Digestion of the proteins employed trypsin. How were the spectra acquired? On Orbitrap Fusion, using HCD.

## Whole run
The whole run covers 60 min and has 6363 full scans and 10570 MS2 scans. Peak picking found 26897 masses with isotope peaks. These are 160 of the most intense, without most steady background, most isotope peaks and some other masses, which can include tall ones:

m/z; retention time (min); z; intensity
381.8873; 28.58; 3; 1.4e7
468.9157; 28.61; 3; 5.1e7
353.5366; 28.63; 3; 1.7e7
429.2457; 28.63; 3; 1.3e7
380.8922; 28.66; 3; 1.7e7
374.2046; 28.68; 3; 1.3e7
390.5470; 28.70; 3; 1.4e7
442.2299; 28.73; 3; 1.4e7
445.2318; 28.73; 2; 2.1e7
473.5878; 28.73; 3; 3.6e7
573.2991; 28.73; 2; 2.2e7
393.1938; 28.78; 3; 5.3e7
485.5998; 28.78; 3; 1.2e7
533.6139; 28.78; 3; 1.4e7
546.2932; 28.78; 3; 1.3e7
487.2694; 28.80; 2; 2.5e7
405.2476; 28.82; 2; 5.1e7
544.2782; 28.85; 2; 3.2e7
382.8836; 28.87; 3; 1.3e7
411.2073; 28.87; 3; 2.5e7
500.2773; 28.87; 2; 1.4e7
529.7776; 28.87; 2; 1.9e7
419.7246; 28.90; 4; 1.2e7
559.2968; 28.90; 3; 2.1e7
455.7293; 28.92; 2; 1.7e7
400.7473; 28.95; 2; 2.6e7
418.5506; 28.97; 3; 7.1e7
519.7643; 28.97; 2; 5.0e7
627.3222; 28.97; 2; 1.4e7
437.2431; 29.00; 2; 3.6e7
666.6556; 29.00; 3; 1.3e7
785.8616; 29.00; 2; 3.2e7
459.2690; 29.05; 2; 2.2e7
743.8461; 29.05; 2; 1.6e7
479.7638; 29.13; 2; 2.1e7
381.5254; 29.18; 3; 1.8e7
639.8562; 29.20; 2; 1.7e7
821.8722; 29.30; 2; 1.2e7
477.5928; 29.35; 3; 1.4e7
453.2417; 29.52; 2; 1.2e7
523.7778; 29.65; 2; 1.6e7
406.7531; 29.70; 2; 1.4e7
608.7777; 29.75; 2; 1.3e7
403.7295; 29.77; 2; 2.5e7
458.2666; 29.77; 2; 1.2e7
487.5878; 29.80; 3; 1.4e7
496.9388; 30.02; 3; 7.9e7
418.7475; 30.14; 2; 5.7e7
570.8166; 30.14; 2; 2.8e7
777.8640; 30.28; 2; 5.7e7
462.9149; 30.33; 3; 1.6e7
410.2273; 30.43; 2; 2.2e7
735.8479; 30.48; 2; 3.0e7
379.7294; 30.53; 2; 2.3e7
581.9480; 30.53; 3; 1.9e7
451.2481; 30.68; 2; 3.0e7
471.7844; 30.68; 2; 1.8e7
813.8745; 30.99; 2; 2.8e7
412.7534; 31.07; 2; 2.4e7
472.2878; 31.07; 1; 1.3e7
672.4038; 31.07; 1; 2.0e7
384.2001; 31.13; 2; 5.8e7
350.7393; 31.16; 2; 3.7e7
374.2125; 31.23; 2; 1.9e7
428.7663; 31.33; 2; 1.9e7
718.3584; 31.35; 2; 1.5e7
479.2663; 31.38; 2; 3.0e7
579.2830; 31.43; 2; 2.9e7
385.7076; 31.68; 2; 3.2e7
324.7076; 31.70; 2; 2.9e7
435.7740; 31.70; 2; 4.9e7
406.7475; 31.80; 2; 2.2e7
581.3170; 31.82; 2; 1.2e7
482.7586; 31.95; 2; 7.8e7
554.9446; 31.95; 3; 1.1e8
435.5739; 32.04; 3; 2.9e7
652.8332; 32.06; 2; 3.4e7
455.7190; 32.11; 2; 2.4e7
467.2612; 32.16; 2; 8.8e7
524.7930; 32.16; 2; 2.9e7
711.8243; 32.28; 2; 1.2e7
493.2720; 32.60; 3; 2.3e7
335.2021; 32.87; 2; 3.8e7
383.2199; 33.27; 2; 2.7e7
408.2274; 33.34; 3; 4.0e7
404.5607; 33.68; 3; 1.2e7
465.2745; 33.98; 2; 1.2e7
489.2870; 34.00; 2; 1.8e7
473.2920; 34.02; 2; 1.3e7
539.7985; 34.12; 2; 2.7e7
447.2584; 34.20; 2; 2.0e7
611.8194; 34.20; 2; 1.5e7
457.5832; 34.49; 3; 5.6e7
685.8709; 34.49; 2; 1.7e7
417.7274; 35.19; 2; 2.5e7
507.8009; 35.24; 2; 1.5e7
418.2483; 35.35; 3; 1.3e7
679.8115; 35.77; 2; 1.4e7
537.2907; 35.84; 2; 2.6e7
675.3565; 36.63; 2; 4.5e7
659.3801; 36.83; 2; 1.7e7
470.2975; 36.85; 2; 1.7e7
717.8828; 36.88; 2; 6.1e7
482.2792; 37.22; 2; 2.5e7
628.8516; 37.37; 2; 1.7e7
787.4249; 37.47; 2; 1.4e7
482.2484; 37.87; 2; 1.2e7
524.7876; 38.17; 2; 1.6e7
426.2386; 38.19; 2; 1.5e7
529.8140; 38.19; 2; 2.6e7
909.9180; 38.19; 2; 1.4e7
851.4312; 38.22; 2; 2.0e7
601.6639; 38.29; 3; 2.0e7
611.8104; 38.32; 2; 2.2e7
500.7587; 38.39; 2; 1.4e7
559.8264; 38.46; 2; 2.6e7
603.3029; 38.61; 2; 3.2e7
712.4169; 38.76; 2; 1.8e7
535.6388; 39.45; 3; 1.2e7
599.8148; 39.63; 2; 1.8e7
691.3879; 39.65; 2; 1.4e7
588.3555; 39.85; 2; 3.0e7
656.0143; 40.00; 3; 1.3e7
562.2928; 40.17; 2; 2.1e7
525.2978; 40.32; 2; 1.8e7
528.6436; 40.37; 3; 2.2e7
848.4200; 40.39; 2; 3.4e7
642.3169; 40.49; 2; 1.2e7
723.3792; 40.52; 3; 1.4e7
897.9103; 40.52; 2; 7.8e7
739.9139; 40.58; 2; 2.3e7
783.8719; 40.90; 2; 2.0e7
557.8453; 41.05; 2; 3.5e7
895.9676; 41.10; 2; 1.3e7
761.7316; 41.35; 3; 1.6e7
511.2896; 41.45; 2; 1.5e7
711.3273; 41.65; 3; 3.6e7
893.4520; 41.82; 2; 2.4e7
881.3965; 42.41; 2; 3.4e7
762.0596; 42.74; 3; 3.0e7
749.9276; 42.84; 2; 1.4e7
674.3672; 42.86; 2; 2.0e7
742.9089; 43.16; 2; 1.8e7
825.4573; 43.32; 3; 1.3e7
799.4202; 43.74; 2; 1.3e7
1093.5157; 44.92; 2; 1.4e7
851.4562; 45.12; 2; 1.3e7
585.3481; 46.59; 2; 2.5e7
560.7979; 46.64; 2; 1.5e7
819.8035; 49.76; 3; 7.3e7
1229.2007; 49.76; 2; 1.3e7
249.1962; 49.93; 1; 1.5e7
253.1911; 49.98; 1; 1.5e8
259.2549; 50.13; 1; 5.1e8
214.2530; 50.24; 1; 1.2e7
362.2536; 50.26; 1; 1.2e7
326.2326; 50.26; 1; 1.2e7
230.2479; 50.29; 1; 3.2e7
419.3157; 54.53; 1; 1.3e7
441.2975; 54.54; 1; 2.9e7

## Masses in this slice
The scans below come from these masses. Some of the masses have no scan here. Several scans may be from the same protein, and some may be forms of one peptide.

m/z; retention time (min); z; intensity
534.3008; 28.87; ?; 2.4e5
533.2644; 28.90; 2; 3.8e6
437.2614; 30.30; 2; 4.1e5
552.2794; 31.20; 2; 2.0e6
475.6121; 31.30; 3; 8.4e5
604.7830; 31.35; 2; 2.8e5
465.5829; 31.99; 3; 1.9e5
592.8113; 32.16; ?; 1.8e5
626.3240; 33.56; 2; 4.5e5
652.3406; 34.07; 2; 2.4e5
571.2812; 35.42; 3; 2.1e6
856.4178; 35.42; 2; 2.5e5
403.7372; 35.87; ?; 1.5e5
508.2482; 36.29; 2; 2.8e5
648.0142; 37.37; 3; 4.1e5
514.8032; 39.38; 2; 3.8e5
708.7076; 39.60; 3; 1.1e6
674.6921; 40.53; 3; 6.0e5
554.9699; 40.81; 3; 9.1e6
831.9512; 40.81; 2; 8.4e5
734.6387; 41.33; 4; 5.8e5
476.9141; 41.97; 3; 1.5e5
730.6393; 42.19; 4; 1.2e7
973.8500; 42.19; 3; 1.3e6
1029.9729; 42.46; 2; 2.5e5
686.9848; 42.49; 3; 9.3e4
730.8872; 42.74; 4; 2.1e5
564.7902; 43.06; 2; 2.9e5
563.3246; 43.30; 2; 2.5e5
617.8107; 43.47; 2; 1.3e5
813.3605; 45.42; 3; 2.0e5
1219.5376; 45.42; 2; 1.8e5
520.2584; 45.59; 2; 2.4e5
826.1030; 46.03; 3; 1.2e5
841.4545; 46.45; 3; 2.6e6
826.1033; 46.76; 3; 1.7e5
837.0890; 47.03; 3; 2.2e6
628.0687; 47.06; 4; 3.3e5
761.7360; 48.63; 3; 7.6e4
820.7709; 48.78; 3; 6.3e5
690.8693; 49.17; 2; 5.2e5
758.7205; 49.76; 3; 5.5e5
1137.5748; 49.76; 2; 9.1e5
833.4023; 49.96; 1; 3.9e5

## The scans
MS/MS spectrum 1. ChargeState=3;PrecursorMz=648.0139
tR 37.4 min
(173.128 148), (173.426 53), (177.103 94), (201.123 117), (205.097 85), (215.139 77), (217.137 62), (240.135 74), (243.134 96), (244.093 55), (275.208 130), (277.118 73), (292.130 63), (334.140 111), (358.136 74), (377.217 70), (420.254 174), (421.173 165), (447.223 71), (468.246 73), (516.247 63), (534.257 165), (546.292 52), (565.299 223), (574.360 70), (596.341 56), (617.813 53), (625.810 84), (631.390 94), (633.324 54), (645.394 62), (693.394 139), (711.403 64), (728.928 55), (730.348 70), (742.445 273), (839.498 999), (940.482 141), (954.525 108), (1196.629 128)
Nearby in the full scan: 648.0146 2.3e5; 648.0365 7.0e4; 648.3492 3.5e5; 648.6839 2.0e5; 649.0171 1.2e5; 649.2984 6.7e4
Annotated peaks: 173.128: a2, 177.103: GF-CO internal, 201.123: b2, 205.097: GF internal, 215.139: EI-CO internal, 240.135: b3-H2O, 243.134: EI internal, 244.093: QD internal, 275.208: y2, 277.118: FE internal, 292.130: SGF internal, 334.140: GFE internal, 358.136: NQD internal, 420.254: y8++, 421.173: SGFE internal, 447.223: GFEI internal, 468.246: PALAD internal, 516.247: b5-H2O, 534.257: b5, 565.299: PPALAD internal, 574.360: y5, 596.341: PALADK internal, 645.394: y6, 742.445: y7, 839.498: y8, 954.525: y9, 1196.629: y11
Proposed sequence: LSGFEIVNQDPPALADKK
P(correct): 99%

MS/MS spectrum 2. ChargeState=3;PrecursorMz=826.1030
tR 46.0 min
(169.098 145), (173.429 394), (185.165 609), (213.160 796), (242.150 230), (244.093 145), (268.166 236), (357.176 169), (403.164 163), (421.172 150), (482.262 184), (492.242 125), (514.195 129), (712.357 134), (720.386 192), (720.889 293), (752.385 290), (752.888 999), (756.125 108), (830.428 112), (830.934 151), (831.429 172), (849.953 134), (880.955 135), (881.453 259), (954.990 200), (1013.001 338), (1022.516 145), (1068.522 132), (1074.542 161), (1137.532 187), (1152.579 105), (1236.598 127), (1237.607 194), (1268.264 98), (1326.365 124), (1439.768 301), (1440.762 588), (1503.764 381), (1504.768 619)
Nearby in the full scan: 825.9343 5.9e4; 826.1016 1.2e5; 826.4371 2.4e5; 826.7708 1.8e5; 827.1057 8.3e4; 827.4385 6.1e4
Annotated peaks: 185.165: a2, 213.160: b2, 268.166: VPA internal, 357.176: LQD internal, 421.172: DFTG internal, 482.262: PAVVD internal, 720.386: y14-CH4SO++, 720.889: y14-CH4SO++ isotope, 752.385: y14++, 830.428: y16++, 830.934: y16++ isotope, 831.429: y16++ 2nd isotope, 880.955: y17++, 881.453: y17++ isotope, 1022.516: y9, 1137.532: y10, 1236.598: y11, 1439.768: y14-CH4SO, 1503.764: y14, 1504.768: y14 isotope
Proposed sequence: VLLQDFTGVPAVVDLAAM(ox)RDAMK
P(correct): 50%
Alternative assignments: VLLQDFTGVPAVVDLAAMRDAM(ox)K (prob. 35%)
Positional isomers that this scan does not fully resolve.

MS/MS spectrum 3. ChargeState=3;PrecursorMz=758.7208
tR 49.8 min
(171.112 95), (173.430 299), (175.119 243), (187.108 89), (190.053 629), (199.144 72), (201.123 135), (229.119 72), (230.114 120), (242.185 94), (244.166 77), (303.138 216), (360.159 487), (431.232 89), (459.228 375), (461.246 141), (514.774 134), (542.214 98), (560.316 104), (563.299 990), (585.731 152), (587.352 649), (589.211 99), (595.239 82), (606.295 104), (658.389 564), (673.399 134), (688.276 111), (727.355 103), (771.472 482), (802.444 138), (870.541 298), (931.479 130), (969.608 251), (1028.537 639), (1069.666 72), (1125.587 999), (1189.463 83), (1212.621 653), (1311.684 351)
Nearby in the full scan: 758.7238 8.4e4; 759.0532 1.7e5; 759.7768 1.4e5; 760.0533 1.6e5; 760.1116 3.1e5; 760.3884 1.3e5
Annotated peaks: 175.119: y1, 230.114: b2, 587.352: y5, 589.211: b5, 658.389: y6, 688.276: b6, 771.472: y7, 870.541: y8, 969.608: y9
Proposed sequence: TQDDEVGDGTTSVVVLAGELLR
P(correct): 90%

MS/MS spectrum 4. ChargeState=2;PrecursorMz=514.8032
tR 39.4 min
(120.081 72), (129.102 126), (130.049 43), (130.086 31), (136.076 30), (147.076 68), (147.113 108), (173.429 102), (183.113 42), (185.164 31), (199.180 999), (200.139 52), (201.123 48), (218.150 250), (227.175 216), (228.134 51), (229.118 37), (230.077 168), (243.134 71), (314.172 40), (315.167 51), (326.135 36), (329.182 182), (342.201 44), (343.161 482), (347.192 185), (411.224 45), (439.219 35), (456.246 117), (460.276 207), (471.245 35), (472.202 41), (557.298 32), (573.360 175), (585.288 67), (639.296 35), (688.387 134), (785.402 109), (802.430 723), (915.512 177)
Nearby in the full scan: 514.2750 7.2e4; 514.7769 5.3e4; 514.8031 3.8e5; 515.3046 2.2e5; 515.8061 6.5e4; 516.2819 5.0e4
Annotated peaks: 129.102: y1-H2O, 130.086: y1-NH3, 147.113: y1, 199.180: a2, 200.139: y2-H2O, 201.123: y2-NH3, 218.150: y2, 227.175: b2, 228.134: LN internal, 229.118: DL internal, 230.077: ND internal, 243.134: LE internal, 314.172: LEA internal, 329.182: y3-H2O, 342.201: DLL internal, 343.161: LND internal, 347.192: y3, 439.219: b4-NH3, 456.246: b4, 460.276: y4, 471.245: DLLE internal, 573.360: y5, 688.387: y6, 785.402: y7-NH3, 802.430: y7, 915.512: y8
Proposed sequence: LLNDLLEAK
P(correct): 99%

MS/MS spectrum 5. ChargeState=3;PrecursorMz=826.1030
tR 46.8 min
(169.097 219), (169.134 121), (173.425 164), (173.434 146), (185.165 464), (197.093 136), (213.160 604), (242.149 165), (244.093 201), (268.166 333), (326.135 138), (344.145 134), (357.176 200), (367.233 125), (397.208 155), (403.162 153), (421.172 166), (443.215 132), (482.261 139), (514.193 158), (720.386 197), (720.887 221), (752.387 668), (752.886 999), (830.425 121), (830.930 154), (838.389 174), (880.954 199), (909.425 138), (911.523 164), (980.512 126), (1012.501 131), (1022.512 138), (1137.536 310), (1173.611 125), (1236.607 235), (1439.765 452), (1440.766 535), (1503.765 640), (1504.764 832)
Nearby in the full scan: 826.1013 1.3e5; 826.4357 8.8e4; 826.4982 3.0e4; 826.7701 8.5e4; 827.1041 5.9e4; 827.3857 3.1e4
Annotated peaks: 185.165: a2, 213.160: b2, 268.166: VPA internal, 357.176: LQD internal, 367.233: VPAV internal, 421.172: DFTG internal, 482.261: PAVVD internal, 720.386: y14-CH4SO++, 720.887: y14-CH4SO++ isotope, 752.387: y14++, 752.886: y14++ isotope, 830.425: y16++, 830.930: y16++ isotope, 838.389: y7, 880.954: y17++, 909.425: y8, 1022.512: y9, 1137.536: y10, 1236.607: y11, 1439.765: y14-CH4SO, 1440.766: y14-CH4SO isotope, 1503.765: y14, 1504.764: y14 isotope
Proposed sequence: VLLQDFTGVPAVVDLAAMRDAM(ox)K
P(correct): 50%
Alternative assignments: VLLQDFTGVPAVVDLAAM(ox)RDAMK (prob. 40%)
Positional isomers that this scan does not fully resolve.

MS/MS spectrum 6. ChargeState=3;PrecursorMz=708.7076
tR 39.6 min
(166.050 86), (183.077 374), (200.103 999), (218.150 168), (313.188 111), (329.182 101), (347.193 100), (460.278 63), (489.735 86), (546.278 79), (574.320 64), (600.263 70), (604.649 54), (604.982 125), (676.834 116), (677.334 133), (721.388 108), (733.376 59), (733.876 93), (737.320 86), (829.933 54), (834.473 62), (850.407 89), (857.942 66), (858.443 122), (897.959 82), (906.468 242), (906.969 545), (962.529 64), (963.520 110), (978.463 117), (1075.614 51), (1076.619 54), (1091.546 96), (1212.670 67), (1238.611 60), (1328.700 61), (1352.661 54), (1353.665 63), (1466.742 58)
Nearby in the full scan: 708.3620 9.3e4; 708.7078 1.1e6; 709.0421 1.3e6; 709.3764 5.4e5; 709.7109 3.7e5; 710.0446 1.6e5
Annotated peaks: 183.077: b2-NH3, 200.103: b2, 218.150: y2, 313.188: b3, 329.182: y3-H2O, 347.193: y3, 460.278: y4, 574.320: y5, 600.263: PGTTQD internal, 604.649: y16+++, 721.388: y6, 834.473: y7, 857.942: y15++, 858.443: y15++ isotope, 897.959: y16-NH3++, 906.468: y16++, 962.529: y8, 1075.614: y9, 1076.619: y9 isotope, 1212.670: y10
Proposed sequence: AQLPGTTQDHLQIFNIEAK
P(correct): 99%

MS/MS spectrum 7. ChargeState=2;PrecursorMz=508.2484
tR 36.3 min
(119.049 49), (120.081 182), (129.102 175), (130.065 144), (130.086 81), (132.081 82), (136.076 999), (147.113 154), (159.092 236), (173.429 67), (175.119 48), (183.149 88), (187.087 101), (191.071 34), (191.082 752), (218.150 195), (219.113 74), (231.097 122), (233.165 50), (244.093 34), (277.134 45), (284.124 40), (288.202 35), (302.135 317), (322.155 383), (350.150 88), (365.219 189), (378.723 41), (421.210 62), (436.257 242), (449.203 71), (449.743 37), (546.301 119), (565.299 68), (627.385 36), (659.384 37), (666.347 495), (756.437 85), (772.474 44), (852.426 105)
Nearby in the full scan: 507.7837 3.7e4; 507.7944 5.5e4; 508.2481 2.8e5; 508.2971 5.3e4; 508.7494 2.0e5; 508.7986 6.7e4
Annotated peaks: 120.081: imm. F, 129.102: y1-H2O, 130.086: y1-NH3, 136.076: imm. Y, 147.113: y1, 159.092: imm. W, 218.150: y2, 219.113: AF internal, 231.097: TE internal, 284.124: TEA-H2O internal, 302.135: TEA internal, 322.155: a2, 350.150: b2, 365.219: y3, 436.257: y4, 449.203: TEAF internal, 565.299: y5, 666.347: y6, 852.426: y7
Proposed sequence: YWTEAFAK
P(correct): 99%

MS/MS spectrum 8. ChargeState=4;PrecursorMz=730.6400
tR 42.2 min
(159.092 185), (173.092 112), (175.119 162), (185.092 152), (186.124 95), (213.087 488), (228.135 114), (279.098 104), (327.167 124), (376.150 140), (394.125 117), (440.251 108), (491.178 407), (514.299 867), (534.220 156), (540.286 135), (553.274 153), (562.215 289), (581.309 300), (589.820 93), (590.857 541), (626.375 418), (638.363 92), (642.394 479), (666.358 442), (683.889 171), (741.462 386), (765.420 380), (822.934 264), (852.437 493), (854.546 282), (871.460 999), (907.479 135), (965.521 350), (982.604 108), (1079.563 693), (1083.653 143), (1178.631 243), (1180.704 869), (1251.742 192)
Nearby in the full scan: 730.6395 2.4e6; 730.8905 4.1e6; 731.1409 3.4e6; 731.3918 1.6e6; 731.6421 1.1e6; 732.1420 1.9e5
Annotated peaks: 159.092: imm. W, 173.092: b2, 175.119: y1, 185.092: PD-CO internal, 213.087: PD internal, 228.135: LN internal, 279.098: DY internal, 327.167: PTQ internal, 376.150: PDY internal, 394.125: DYD internal, 440.251: PTQL internal, 491.178: PDYD internal, 514.299: y4, 540.286: b10++, 553.274: b6, 562.215: PDYDA internal, 581.309: y15+++, 589.820: b11++, 590.857: y10++, 626.375: y11++, 638.363: a7, 642.394: y5, 666.358: b7, 683.889: y12++, 741.462: y6, 765.420: y13++, 822.934: y14++, 852.437: b8, 854.546: y7, 871.460: y15++, 965.521: b9, 982.604: y8, 1079.563: b10, 1083.653: y9, 1178.631: b11, 1180.704: y10, 1251.742: y11
Proposed sequence: TAVSHGLWLNVPDYDAPTQLVKPLER
P(correct): 99%

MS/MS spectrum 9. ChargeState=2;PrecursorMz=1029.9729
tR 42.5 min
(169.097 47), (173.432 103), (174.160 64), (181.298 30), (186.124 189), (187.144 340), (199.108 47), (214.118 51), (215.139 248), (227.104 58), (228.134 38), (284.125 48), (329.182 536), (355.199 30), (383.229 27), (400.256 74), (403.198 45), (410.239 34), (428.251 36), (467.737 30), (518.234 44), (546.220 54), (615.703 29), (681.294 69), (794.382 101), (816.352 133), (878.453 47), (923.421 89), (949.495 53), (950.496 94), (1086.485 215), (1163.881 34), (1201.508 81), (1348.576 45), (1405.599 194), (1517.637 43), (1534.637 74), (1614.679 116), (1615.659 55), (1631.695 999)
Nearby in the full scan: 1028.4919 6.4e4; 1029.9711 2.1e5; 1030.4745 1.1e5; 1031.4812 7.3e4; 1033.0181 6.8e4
Annotated peaks: 186.124: NV-CO internal, 187.144: a2, 199.108: PE-CO internal, 214.118: NV internal, 215.139: b2, 227.104: PE internal, 228.134: IN internal, 284.125: PEG internal, 329.182: b3, 400.256: a4, 410.239: b4-H2O, 428.251: b4, 518.234: y4, 546.220: PEGFD internal, 681.294: y5, 794.382: y6, 816.352: y13++, 923.421: y7, 1086.485: y8, 1201.508: y9, 1348.576: y10, 1405.599: y11, 1534.637: y12, 1614.679: y13-NH3, 1631.695: y13
Proposed sequence: TINVPEGFDYELYNRND
P(correct): 99%

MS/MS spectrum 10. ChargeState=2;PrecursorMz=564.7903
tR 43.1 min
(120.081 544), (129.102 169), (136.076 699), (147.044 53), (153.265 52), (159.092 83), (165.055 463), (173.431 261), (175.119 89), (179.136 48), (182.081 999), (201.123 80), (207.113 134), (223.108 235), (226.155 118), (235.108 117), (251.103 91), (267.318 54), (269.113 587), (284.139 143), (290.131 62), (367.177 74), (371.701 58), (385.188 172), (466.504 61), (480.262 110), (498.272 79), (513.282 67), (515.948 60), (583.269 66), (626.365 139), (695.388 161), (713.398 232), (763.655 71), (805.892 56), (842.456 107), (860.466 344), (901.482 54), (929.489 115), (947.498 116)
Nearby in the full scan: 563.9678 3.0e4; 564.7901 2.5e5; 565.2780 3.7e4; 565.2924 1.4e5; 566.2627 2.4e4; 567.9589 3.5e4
Annotated peaks: 120.081: imm. F, 136.076: imm. Y, 159.092: imm. W, 182.081: y1, 201.123: LS internal, 207.113: SF-CO internal, 226.155: b2, 235.108: SF internal, 251.103: y2-H2O, 269.113: y2, 284.139: PW internal, 367.177: PWT-H2O internal, 385.188: PWT internal, 498.272: PWTL internal, 513.282: b4, 626.365: b5, 695.388: b6-H2O, 713.398: b6, 842.456: b7-H2O, 860.466: b7, 929.489: b8-H2O, 947.498: b8
Proposed sequence: KPWTLSFSY
P(correct): 99%

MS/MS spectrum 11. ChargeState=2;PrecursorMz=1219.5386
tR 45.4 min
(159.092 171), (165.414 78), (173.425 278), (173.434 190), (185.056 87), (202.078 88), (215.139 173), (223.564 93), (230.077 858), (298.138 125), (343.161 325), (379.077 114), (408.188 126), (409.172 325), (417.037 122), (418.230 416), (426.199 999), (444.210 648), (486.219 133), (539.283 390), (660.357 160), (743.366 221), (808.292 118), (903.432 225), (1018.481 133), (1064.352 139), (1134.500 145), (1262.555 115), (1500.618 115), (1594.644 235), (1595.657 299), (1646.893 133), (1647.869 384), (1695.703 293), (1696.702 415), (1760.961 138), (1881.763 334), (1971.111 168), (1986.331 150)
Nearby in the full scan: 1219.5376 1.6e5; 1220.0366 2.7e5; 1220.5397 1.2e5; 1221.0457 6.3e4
Annotated peaks: 159.092: imm. W, 215.139: LT internal, 230.077: b2, 343.161: b3, 418.230: y4, 426.199: b4-H2O, 444.210: b4, 539.283: b5-H2O, 743.366: b6, 903.432: y9, 1018.481: y10, 1594.644: y15, 1595.657: y15 isotope, 1695.703: y16, 1696.702: y16 isotope, 1881.763: y17
Proposed sequence: DNLTLWTSDMQDDAADDIKEAA
P(correct): 90%

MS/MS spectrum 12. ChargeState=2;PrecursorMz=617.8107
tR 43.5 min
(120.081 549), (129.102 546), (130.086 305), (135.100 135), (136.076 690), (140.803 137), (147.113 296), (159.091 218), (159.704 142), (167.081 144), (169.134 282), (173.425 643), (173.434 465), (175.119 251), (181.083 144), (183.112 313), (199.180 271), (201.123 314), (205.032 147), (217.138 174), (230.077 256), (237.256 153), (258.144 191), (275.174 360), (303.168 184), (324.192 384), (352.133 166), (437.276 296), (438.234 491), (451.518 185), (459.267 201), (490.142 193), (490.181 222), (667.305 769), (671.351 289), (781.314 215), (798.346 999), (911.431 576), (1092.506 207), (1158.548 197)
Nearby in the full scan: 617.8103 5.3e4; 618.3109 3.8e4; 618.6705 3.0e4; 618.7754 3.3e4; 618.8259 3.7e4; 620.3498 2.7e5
Annotated peaks: 129.102: y1-H2O, 130.086: y1-NH3, 136.076: imm. Y, 147.113: y1, 183.112: a2, 230.077: ND internal, 258.144: y2-NH3, 275.174: y2, 324.192: b3, 437.276: b4, 438.234: y3, 667.305: y5, 781.314: y6-NH3, 798.346: y6, 911.431: y7
Proposed sequence: (pyro)-QVILMNDYQK
P(correct): 99%

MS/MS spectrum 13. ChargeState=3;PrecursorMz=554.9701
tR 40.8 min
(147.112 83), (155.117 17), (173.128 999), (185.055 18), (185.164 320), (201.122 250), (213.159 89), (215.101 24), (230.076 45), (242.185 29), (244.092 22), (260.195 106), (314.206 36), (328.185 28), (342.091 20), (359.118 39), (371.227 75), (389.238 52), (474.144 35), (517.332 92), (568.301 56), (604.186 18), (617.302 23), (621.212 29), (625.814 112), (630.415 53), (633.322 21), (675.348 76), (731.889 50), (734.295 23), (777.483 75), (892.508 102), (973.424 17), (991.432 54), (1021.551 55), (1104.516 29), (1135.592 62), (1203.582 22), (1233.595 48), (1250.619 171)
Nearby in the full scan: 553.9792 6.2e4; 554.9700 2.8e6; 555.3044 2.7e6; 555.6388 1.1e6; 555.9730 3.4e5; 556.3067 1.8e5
Annotated peaks: 147.112: y1, 173.128: a2, 185.164: VL-CO internal, 201.122: b2, 213.159: VL internal, 215.101: VD internal, 230.076: DN internal, 242.185: y2-H2O, 244.092: NE internal, 260.195: y2, 314.206: b3, 328.185: LVD internal, 359.118: DNE internal, 371.227: y3-H2O, 389.238: y3, 474.144: DNED internal, 517.332: y4, 568.301: y9++, 617.302: y10-NH3++, 625.814: y10++, 630.415: y5, 675.348: y11++, 731.889: y12++, 777.483: y6, 892.508: y7, 1021.551: y8, 1135.592: y9, 1233.595: y10-NH3, 1250.619: y10
Proposed sequence: TVLVDNEDFLKELK
P(correct): 99%

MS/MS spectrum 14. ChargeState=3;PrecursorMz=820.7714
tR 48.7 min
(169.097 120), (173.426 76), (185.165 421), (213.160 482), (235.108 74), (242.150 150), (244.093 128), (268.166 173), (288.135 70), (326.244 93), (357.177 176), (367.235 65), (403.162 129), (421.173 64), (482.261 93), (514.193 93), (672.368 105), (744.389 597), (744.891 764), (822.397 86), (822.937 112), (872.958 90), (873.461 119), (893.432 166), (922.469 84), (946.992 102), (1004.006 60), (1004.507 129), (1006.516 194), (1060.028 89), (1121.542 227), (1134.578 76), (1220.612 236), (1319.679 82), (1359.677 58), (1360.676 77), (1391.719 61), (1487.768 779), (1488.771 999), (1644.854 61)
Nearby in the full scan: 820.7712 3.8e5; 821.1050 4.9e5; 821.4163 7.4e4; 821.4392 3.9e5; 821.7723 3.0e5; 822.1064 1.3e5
Annotated peaks: 169.097: PA internal, 185.165: a2, 213.160: b2, 242.150: LQ internal, 244.093: QD internal, 268.166: VPA internal, 326.244: b3, 357.177: LQD internal, 367.235: VPAV internal, 421.173: DFTG internal, 482.261: PAVVD internal, 744.389: y14++, 744.891: y14++ isotope, 822.397: y7, 872.958: y17++, 873.461: y17++ isotope, 893.432: y8, 1004.006: y19++, 1004.507: y19++ isotope, 1006.516: y9, 1121.542: y10, 1220.612: y11, 1319.679: y12, 1487.768: y14, 1488.771: y14 isotope
Proposed sequence: VLLQDFTGVPAVVDLAAMRDAMK
P(correct): 99%

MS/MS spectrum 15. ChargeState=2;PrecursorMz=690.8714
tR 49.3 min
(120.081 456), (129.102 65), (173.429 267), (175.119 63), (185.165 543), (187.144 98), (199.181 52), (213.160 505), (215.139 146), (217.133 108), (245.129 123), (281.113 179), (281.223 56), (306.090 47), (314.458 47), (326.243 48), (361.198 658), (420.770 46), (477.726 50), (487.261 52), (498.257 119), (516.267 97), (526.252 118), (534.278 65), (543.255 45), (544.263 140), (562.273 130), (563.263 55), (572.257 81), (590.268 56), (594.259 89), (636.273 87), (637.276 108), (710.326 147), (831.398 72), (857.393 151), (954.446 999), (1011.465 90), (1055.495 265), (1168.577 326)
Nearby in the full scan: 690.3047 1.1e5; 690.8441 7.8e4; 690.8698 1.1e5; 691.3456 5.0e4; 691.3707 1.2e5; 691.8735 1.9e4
Annotated peaks: 120.081: imm. F, 175.119: y1, 185.165: a2, 187.144: LT-CO internal, 213.160: b2, 215.139: LT internal, 217.133: PF-CO internal, 245.129: PF internal, 326.243: b3, 361.198: y2, 477.726: y7++, 563.263: y4, 594.259: PFFSD internal, 710.326: y5, 857.393: y6, 954.446: y7, 1055.495: y8, 1168.577: y9
Proposed sequence: VLLTPFFSDWR
P(correct): 99%

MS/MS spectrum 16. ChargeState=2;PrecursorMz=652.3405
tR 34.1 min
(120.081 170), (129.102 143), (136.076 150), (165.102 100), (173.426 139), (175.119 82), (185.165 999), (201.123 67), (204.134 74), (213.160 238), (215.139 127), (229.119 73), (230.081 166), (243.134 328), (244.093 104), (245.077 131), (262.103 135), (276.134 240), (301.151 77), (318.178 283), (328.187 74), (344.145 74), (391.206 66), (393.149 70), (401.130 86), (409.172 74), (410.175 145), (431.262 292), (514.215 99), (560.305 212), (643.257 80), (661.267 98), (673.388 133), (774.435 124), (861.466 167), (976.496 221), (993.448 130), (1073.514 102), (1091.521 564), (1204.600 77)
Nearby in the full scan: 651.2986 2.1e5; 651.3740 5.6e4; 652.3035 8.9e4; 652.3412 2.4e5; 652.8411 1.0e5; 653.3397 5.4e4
Annotated peaks: 129.102: y1-H2O, 185.165: a2, 201.123: ID-CO internal, 204.134: y2, 213.160: b2, 215.139: TL internal, 229.119: ID internal, 243.134: LE internal, 301.151: y3-NH3, 318.178: y3, 328.187: b3, 344.145: IDD internal, 431.262: y4, 560.305: y5, 673.388: y6, 774.435: y7, 861.466: y8, 976.496: y9, 1073.514: y10-H2O, 1091.521: y10, 1204.600: y11
Proposed sequence: VIDDSTLEINGK
P(correct): 99%

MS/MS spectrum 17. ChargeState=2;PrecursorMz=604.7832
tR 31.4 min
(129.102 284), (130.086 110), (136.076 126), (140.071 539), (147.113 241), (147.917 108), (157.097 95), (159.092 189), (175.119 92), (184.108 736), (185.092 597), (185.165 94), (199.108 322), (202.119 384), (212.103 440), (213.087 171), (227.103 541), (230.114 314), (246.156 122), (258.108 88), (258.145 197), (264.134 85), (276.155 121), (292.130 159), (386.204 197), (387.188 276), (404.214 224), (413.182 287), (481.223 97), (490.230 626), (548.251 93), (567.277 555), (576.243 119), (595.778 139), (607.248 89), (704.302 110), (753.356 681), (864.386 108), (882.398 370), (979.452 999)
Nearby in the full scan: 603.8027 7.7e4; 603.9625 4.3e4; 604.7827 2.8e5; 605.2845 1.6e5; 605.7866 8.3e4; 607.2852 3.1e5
Annotated peaks: 129.102: y1-H2O, 130.086: y1-NH3, 136.076: imm. Y, 147.113: y1, 159.092: imm. W, 199.108: TP internal, 202.119: a2, 212.103: b2-H2O, 213.087: b2-NH3, 227.103: PE internal, 230.114: b2, 258.108: QE internal, 258.145: y2-H2O, 264.134: YQ-CO internal, 276.155: y2, 292.130: YQ internal, 386.204: y3-H2O, 387.188: y3-NH3, 404.214: y3, 413.182: PEW internal, 481.223: y7-H2O++, 490.230: y7++, 567.277: y4, 576.243: PEWY internal, 595.778: parent-H2O++, 607.248: EWYQ internal, 704.302: PEWYQ internal, 753.356: y5, 864.386: y6-H2O, 882.398: y6, 979.452: y7
Proposed sequence: QTPEWYQEK
P(correct): 99%

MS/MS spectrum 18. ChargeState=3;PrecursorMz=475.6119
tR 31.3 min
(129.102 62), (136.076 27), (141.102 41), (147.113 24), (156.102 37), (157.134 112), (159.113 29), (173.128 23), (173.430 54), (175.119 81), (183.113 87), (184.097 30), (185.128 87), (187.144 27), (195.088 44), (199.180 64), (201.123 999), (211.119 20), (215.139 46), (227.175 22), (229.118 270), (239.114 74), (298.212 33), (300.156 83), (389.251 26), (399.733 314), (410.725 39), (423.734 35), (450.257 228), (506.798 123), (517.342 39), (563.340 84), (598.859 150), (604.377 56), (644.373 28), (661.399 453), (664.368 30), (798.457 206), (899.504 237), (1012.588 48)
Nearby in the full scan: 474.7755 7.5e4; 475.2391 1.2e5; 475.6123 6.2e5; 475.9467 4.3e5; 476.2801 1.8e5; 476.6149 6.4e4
Annotated peaks: 157.134: LA-CO internal, 175.119: y1, 185.128: LA internal, 187.144: IT-CO internal, 195.088: HG internal, 199.180: II-CO internal, 201.123: a2, 211.119: TH-CO internal, 215.139: IT internal, 227.175: II internal, 229.118: b2, 239.114: TH internal, 298.212: LAI internal, 300.156: b3, 389.251: y3, 399.733: y7++, 450.257: y8++, 506.798: y9++, 517.342: y4, 563.340: y10++, 598.859: y11++, 604.377: y5, 644.373: y6-NH3, 661.399: y6, 798.457: y7, 899.504: y8, 1012.588: y9
Proposed sequence: DLAIITHGSKITR
P(correct): 99%

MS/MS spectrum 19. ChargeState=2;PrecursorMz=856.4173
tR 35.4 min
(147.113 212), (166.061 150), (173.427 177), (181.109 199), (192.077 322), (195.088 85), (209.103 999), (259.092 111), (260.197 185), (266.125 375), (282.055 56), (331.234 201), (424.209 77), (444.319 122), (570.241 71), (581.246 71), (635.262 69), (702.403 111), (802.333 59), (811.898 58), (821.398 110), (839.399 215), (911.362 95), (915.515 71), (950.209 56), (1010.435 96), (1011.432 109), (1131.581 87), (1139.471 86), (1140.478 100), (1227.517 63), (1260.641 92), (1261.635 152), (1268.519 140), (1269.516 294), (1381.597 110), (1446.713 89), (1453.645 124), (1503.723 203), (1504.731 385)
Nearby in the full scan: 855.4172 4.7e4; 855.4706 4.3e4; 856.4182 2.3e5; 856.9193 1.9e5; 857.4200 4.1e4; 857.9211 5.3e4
Annotated peaks: 147.113: y1, 181.109: a2, 195.088: HG internal, 209.103: b2, 259.092: EE internal, 260.197: y2, 266.125: b3, 331.234: y3, 444.319: y4, 570.241: b10++, 581.246: b5, 702.403: y6, 811.898: y14-H2O++, 911.362: b8, 915.515: y8, 1010.435: b9, 1011.432: b9 isotope, 1131.581: y10, 1139.471: b10, 1140.478: b10 isotope, 1260.641: y11, 1268.519: b11, 1381.597: b12, 1446.713: y12, 1503.723: y13
Proposed sequence: AHGWETDNVEEIAIK
P(correct): 99%

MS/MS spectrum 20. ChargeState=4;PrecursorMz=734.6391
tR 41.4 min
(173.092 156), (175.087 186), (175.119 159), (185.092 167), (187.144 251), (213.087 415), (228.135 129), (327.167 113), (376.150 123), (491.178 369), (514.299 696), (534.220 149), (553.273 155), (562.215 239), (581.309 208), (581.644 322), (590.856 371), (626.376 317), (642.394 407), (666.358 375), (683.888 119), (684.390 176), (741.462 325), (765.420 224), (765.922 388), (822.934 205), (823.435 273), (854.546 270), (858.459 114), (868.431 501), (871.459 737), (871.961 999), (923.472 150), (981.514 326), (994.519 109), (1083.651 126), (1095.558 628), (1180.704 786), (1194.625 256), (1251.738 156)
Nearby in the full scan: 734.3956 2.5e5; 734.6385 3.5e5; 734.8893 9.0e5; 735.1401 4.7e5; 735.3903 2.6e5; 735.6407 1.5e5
Compared with scan 8, this peptide measures about 16.00 Da heavier. The peaks in common include that scan's y10++, y11, y11++, y12++, y13++, y14++, y15++ and y15+++. Shifted by that mass: scan 8's b8 to 868.431, b9 to 981.514, b10 to 1095.558, b11 to 1194.625.
Annotated peaks: 173.092: b2, 175.119: y1, 185.092: PD-CO internal, 213.087: PD internal, 228.135: LN internal, 327.167: PTQ internal, 376.150: PDY internal, 491.178: PDYD internal, 514.299: y4, 553.273: b6, 562.215: PDYDA internal, 581.309: y15+++, 581.644: y15+++ isotope, 590.856: y10++, 626.376: y11++, 642.394: y5, 666.358: b7, 683.888: y12++, 684.390: y12++ isotope, 741.462: y6, 765.420: y13++, 765.922: y13++ isotope, 822.934: y14++, 823.435: y14++ isotope, 854.546: y7, 868.431: b8, 871.459: y15++, 871.961: y15++ isotope, 981.514: b9, 1083.651: y9, 1095.558: b10, 1180.704: y10, 1194.625: b11, 1251.738: y11
Proposed sequence: TAVSHGLW(ox)LNVPDYDAPTQLVKPLER
P(correct): 90%

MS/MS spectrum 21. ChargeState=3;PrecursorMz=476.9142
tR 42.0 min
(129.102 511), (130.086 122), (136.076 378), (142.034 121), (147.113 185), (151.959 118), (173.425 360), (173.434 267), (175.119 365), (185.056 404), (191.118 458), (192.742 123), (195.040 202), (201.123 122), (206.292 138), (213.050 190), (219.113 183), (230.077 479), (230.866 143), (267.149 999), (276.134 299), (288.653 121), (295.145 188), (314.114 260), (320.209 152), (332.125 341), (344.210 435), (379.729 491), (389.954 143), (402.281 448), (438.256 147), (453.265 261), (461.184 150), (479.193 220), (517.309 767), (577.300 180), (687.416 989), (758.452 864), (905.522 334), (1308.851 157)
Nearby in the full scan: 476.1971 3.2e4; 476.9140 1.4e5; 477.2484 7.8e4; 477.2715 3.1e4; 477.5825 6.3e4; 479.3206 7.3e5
Annotated peaks: 175.119: y1, 191.118: FA-CO internal, 213.050: b2-NH3, 219.113: FA internal, 230.077: b2, 267.149: FF-CO internal, 276.134: FAG internal, 295.145: FF internal, 344.210: y6++, 379.729: y7++, 402.281: y3, 453.265: y8++, 517.309: y4, 687.416: y6, 758.452: y7, 905.522: y8
Proposed sequence: DNFFFAGIDKVR
P(correct): 99%

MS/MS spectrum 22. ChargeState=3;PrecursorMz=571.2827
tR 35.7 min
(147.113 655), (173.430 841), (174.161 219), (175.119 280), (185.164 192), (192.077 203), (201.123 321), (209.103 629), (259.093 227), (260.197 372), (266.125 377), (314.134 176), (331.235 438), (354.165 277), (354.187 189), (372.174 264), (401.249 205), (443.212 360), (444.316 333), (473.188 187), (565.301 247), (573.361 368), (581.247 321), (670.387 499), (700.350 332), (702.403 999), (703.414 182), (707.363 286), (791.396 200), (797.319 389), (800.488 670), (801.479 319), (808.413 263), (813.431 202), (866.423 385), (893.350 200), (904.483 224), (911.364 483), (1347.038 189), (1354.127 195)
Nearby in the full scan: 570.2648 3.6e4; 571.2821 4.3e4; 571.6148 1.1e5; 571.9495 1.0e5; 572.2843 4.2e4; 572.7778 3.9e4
Same neutral mass as scan 19, at another charge and at about the same time. Shared peaks include scan 19's b3, b5, b8, y1, y2, y3, y4 and y6.
Annotated peaks: 147.113: y1, 209.103: b2, 259.093: EE internal, 260.197: y2, 266.125: b3, 331.235: y3, 354.165: EEI-H2O internal, 372.174: EEI internal, 443.212: EEIA internal, 444.316: y4, 573.361: y5, 581.247: b5, 702.403: y6, 797.319: b7, 801.479: y7, 893.350: b8-H2O, 911.364: b8
Proposed sequence: AHGWETDNVEEIAIK
P(correct): 99%

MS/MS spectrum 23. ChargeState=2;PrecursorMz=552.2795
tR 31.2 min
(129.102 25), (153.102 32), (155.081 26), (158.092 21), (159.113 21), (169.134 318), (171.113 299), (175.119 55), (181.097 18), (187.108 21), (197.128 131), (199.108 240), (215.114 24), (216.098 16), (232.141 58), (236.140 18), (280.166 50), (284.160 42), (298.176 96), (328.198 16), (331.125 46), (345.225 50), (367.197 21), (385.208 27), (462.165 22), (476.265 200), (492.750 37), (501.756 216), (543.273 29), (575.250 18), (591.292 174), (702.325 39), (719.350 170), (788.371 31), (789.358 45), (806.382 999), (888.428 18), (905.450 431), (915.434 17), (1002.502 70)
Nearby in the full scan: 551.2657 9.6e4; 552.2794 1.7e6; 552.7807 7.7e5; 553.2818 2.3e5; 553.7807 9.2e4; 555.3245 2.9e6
Annotated peaks: 158.092: y1-NH3, 159.113: VS-CO internal, 169.134: PV-CO internal, 171.113: a2, 175.119: y1, 181.097: b2-H2O, 187.108: VS internal, 197.128: PV internal, 199.108: b2, 215.114: y2-NH3, 216.098: SQ internal, 232.141: y2, 280.166: b3-H2O, 284.160: PVS internal, 298.176: b3, 328.198: y3-NH3, 331.125: SQD internal, 345.225: y3, 367.197: b4-H2O, 385.208: b4, 462.165: SQDM internal, 476.265: y4, 492.750: y9-H2O++, 501.756: y9++, 543.273: parent-H2O++, 591.292: y5, 702.325: y6-NH3, 719.350: y6, 788.371: y7-H2O, 789.358: y7-NH3, 806.382: y7, 888.428: y8-NH3, 905.450: y8, 1002.502: y9
Proposed sequence: TPVSQDMLGR
P(correct): 99%

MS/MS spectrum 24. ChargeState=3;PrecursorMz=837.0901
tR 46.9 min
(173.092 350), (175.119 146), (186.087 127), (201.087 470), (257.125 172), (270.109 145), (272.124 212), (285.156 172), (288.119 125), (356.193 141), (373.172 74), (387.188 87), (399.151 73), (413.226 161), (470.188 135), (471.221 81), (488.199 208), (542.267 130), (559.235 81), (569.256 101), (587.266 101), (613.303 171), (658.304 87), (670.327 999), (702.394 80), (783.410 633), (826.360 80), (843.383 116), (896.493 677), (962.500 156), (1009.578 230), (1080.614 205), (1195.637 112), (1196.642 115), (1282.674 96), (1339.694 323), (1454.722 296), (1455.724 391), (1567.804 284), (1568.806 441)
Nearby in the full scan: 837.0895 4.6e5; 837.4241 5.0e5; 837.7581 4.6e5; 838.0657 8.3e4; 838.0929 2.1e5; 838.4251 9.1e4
Annotated peaks: 173.092: a2, 175.119: y1, 186.087: AN internal, 201.087: b2, 257.125: ANA internal, 270.109: ATD-H2O internal, 272.124: b3, 285.156: VAN internal, 288.119: ATD internal, 356.193: VANA internal, 373.172: b4, 387.188: ATDV internal, 413.226: y3, 470.188: b5-H2O, 488.199: b5, 542.267: y4, 569.256: b6-H2O, 587.266: b6, 613.303: y5, 658.304: b7, 670.327: y6, 783.410: y7, 826.360: b9-NH3, 843.383: b9, 896.493: y8, 1009.578: y9, 1080.614: y10, 1195.637: y11, 1196.642: y11 isotope, 1282.674: y12, 1339.694: y13, 1454.722: y14, 1455.724: y14 isotope, 1567.804: y15, 1568.806: y15 isotope
Proposed sequence: AEATDVANAVLDGSDAILLGAETHR
P(correct): 99%

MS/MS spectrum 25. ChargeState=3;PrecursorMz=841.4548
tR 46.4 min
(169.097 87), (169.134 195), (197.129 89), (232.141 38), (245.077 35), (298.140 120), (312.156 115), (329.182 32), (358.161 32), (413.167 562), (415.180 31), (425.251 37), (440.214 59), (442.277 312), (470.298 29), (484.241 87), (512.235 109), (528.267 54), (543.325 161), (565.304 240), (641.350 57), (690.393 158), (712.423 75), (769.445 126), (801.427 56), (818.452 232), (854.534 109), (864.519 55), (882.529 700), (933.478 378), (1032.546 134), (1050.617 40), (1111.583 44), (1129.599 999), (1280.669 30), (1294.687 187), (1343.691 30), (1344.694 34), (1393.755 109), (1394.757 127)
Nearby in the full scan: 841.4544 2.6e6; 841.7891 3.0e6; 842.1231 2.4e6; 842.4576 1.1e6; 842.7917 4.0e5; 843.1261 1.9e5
Annotated peaks: 169.097: PA internal, 169.134: b3-H2O++, 197.129: VP internal, 232.141: y2, 245.077: DE internal, 298.140: PAE internal, 312.156: DVP internal, 358.161: LDE internal, 413.167: PAED internal, 415.180: DELG internal, 425.251: y4-NH3, 440.214: PVDQ internal, 442.277: y4, 470.298: b4, 512.235: PAEDV internal, 543.325: y5, 565.304: y10++, 690.393: y6, 712.423: b6, 769.445: b7, 801.427: y7-NH3, 818.452: y7, 854.534: a8, 864.519: b8-H2O, 882.529: b8, 933.478: y8, 1032.546: y9, 1050.617: b10, 1111.583: y10-H2O, 1129.599: y10, 1294.687: b12, 1343.691: y12, 1344.694: y12 isotope, 1393.755: b13, 1394.757: b13 isotope
Proposed sequence: KLLDELGIPAEDVPVDQFTPLGR
P(correct): 99%

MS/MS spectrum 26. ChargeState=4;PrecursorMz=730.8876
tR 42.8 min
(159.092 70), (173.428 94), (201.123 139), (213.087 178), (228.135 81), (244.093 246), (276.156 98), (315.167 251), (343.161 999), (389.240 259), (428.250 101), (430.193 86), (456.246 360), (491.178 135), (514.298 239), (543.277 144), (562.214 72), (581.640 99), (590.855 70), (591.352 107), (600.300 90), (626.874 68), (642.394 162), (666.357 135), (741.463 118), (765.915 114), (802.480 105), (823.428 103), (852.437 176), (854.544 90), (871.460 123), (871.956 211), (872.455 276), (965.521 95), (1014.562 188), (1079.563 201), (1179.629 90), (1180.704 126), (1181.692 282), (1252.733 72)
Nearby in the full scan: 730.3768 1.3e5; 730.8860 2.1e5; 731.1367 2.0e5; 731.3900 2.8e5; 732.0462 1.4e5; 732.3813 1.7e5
Relative to scan 8, the neutral mass is about 0.99 Da heavier. The peaks in common include that scan's b7, b8, b9, b10, y4, y5, y6 and y7. Shifted by that mass, divided by the ion's charge: that scan's y10 to 1181.692, y10++ to 591.352, y11 to 1252.733, y11++ to 626.874, y13++ to 765.915.
Annotated peaks: 159.092: imm. W, 491.178: PDYD internal, 514.298: y4, 562.214: PDYDA internal, 581.640: y15+++, 591.352: y10++, 626.874: y11++, 642.394: y5, 666.357: b7, 741.463: y6, 765.915: y13++, 823.428: y14++, 852.437: b8, 854.544: y7, 871.956: y15++, 872.455: y15++ isotope, 965.521: b9, 1079.563: b10, 1181.692: y10, 1252.733: y11
Proposed sequence: TAVSHGLWLNVPDYDAPTQ(deam)LVKPLER
P(correct): 90%

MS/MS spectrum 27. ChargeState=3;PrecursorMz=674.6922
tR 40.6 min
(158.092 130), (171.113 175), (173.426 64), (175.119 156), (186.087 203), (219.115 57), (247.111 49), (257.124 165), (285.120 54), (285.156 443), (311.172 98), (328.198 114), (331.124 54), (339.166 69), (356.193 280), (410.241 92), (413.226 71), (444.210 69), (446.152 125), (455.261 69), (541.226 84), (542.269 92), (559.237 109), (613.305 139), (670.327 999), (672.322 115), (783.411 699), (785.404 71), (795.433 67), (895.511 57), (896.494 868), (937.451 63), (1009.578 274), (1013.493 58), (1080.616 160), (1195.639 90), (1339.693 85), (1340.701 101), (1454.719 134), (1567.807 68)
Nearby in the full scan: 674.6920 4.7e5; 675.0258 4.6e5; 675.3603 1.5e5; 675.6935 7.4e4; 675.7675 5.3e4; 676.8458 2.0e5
Against scan 24, this peptide measures about 487.19 Da lighter. Recurring here: that scan's y7, y8, y9, y10, y11, y13, y14 and y15. Shifted by that mass: that scan's b7 to 171.113 (b2 here), b9 to 356.193 (b4 here).
Annotated peaks: 158.092: y1-NH3, 171.113: b2, 175.119: y1, 186.087: AN internal, 257.124: ANA internal, 285.156: b3, 328.198: a4, 331.124: GSDA internal, 339.166: b4-NH3, 356.193: b4, 413.226: y3, 455.261: b5, 542.269: y4, 613.305: y5, 670.327: y6, 783.411: y7, 896.494: y8, 1009.578: y9, 1013.493: b11, 1080.616: y10, 1195.639: y11, 1339.693: y13, 1340.701: y13 isotope, 1454.719: y14, 1567.807: y15
Proposed sequence: VANAVLDGSDAILLGAETHR
P(correct): 99%

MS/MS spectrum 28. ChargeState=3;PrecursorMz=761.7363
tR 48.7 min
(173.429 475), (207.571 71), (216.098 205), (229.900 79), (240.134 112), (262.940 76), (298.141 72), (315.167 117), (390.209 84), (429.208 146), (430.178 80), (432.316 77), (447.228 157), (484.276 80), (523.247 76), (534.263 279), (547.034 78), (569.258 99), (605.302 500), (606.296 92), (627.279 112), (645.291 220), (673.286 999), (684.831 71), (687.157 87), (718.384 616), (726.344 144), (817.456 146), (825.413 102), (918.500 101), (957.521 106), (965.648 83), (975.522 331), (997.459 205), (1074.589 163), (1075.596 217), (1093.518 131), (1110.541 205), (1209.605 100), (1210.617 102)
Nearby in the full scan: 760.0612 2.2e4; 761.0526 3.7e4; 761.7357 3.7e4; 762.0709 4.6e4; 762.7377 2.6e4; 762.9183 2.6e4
Annotated peaks: 216.098: b2, 298.141: b3-NH3, 315.167: b3, 390.209: y3, 429.208: b4, 447.228: y4, 534.263: y5, 569.258: PAEVGD internal, 605.302: y6, 718.384: y7, 726.344: b7, 817.456: y8, 825.413: b8, 918.500: y9, 957.521: y10-H2O, 975.522: y10, 997.459: b10, 1074.589: y11, 1075.596: y11 isotope, 1093.518: b11-NH3, 1110.541: b11, 1209.605: b12, 1210.617: b12 isotope
Proposed sequence: TNVNPAEVGDIVVGTVLASGSQR
P(correct): 75%

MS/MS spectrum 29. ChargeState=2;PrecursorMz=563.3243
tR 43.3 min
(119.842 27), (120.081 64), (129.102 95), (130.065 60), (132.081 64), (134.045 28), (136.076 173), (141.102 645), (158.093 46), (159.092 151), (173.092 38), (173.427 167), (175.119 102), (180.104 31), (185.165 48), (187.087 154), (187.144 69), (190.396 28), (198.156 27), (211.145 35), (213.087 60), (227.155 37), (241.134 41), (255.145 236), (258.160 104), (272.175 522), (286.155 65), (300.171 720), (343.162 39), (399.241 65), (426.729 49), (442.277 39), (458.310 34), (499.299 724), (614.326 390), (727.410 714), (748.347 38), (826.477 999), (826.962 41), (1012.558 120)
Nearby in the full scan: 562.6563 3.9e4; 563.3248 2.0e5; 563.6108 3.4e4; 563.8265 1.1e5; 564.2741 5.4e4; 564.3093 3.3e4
Annotated peaks: 158.093: y1-NH3, 159.092: imm. W, 175.119: y1, 211.145: LP internal, 255.145: y2-NH3, 258.160: WV-CO internal, 272.175: y2, 286.155: WV internal, 300.171: b2, 343.162: LDGG internal, 399.241: b3, 442.277: y4, 499.299: y5, 614.326: y6, 727.410: y7, 826.477: y8, 1012.558: y9
Proposed sequence: IWVLDGGLPR
P(correct): 99%

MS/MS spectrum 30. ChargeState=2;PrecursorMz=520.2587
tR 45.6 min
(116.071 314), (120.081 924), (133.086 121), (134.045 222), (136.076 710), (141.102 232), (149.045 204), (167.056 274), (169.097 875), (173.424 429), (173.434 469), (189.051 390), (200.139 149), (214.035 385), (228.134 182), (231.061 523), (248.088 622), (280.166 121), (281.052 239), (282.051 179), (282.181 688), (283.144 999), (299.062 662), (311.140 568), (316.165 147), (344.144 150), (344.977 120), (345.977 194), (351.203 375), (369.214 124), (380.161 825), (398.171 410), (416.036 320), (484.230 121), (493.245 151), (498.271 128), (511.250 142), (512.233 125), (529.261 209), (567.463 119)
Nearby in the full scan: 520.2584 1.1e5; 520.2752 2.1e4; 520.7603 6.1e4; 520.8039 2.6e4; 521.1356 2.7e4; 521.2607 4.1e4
Annotated peaks: 120.081: imm. F, 134.045: y1, 136.076: imm. Y, 141.102: PA-CO internal, 169.097: PA internal, 200.139: LN-CO internal, 228.134: LN internal, 231.061: y2-NH3, 248.088: y2, 282.181: LPA internal, 283.144: a2, 311.140: b2, 344.144: y3-NH3, 369.214: SLPA internal, 380.161: b3-H2O, 398.171: b3, 493.245: b4-H2O, 511.250: b4, 512.233: y5-NH3, 529.261: y5
Proposed sequence: FYSLPALND
P(correct): 99%

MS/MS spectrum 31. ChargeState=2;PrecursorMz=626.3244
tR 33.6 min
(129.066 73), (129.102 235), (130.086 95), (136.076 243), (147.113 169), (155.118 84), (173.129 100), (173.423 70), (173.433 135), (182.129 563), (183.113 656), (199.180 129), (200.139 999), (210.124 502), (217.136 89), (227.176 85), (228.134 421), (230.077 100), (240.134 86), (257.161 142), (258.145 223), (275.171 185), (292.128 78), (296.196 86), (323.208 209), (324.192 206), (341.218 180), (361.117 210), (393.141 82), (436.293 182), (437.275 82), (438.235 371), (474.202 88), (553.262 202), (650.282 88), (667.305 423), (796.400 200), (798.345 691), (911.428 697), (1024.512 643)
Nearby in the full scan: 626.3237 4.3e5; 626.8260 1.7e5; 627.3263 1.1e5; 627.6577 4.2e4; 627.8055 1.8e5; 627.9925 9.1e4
Against scan 12, the neutral mass is about 17.03 Da heavier. Shared peaks include scan 12's y1, y2, y3, y5, y6 and y7. Shifted by that mass: scan 12's b3 to 341.218.
Annotated peaks: 129.102: y1-H2O, 130.086: y1-NH3, 136.076: imm. Y, 147.113: y1, 199.180: IL-CO internal, 200.139: a2, 210.124: b2-H2O, 227.176: IL internal, 228.134: b2, 230.077: ND internal, 257.161: y2-H2O, 258.145: y2-NH3, 275.171: y2, 292.128: YQ internal, 323.208: b3-H2O, 324.192: b3-NH3, 341.218: b3, 361.117: MND internal, 393.141: NDY internal, 436.293: b4-H2O, 437.275: b4-NH3, 438.235: y3, 474.202: LMND internal, 553.262: y4, 650.282: y5-NH3, 667.305: y5, 796.400: b7-H2O, 798.345: y6, 911.428: y7, 1024.512: y8
Proposed sequence: QVILMNDYQK
P(correct): 99%

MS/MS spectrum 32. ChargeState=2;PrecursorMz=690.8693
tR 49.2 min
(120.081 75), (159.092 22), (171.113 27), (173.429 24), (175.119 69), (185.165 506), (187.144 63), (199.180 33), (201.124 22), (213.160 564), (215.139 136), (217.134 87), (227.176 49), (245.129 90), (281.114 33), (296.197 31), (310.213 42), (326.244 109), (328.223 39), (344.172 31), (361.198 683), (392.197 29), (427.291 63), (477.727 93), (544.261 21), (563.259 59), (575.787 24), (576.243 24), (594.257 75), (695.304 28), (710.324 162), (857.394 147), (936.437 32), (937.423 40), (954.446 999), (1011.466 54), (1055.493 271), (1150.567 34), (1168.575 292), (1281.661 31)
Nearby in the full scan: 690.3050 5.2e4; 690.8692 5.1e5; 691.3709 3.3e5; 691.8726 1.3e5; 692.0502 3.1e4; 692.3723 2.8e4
The same precursor as scan 15 and at about the same time. Recurring here: scan 15's y2, y4, y5, y6, y7, y7++, y8 and y9.
Annotated peaks: 120.081: imm. F, 159.092: imm. W, 175.119: y1, 185.165: a2, 187.144: LT-CO internal, 199.180: LL-CO internal, 213.160: b2, 215.139: LT internal, 217.134: PF-CO internal, 227.176: LL internal, 245.129: PF internal, 310.213: LLT-H2O internal, 326.244: b3, 328.223: LLT internal, 344.172: y2-NH3, 361.198: y2, 392.197: PFF internal, 427.291: b4, 477.727: y7++, 563.259: y4, 575.787: y9-H2O++, 594.257: PFFSD internal, 710.324: y5, 857.394: y6, 936.437: y7-H2O, 937.423: y7-NH3, 954.446: y7, 1055.493: y8, 1150.567: y9-H2O, 1168.575: y9, 1281.661: y10
Proposed sequence: VLLTPFFSDWR
P(correct): 99%

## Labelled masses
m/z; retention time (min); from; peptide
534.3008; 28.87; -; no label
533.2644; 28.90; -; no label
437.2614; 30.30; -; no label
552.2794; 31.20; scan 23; TPVSQDMLGR
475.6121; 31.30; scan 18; DLAIITHGSKITR
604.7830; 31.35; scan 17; QTPEWYQEK
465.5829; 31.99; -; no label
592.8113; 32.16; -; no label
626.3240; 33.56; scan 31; QVILMNDYQK
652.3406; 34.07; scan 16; VIDDSTLEINGK
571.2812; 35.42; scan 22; AHGWETDNVEEIAIK
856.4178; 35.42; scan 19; AHGWETDNVEEIAIK
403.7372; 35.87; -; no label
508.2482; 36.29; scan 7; YWTEAFAK
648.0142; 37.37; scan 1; LSGFEIVNQDPPALADKK
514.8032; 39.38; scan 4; LLNDLLEAK
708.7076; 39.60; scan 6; AQLPGTTQDHLQIFNIEAK
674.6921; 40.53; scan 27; VANAVLDGSDAILLGAETHR
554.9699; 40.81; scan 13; TVLVDNEDFLKELK
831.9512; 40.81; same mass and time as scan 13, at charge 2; TVLVDNEDFLKELK
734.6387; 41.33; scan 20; TAVSHGLW(ox)LNVPDYDAPTQLVKPLER
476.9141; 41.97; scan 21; DNFFFAGIDKVR
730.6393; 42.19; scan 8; TAVSHGLWLNVPDYDAPTQLVKPLER
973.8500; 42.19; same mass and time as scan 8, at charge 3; TAVSHGLWLNVPDYDAPTQLVKPLER
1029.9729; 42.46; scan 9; TINVPEGFDYELYNRND
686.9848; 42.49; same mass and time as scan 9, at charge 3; TINVPEGFDYELYNRND
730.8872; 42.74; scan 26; TAVSHGLWLNVPDYDAPTQ(deam)LVKPLER
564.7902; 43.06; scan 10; KPWTLSFSY
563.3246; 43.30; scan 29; IWVLDGGLPR
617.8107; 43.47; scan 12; (pyro)-QVILMNDYQK
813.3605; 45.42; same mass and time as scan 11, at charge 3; DNLTLWTSDMQDDAADDIKEAA
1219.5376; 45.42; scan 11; DNLTLWTSDMQDDAADDIKEAA
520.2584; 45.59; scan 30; FYSLPALND
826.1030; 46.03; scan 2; VLLQDFTGVPAVVDLAAM(ox)RDAMK (site uncertain)
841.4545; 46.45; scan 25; KLLDELGIPAEDVPVDQFTPLGR
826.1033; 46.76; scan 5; VLLQDFTGVPAVVDLAAMRDAM(ox)K (site uncertain)
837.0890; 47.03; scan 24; AEATDVANAVLDGSDAILLGAETHR
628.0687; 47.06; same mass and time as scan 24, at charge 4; AEATDVANAVLDGSDAILLGAETHR
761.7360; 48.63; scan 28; TNVNPAEVGDIVVGTVLASGSQR (uncertain)
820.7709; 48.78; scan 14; VLLQDFTGVPAVVDLAAMRDAMK
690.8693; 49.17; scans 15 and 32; VLLTPFFSDWR
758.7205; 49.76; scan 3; TQDDEVGDGTTSVVVLAGELLR
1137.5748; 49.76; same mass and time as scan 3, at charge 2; TQDDEVGDGTTSVVVLAGELLR
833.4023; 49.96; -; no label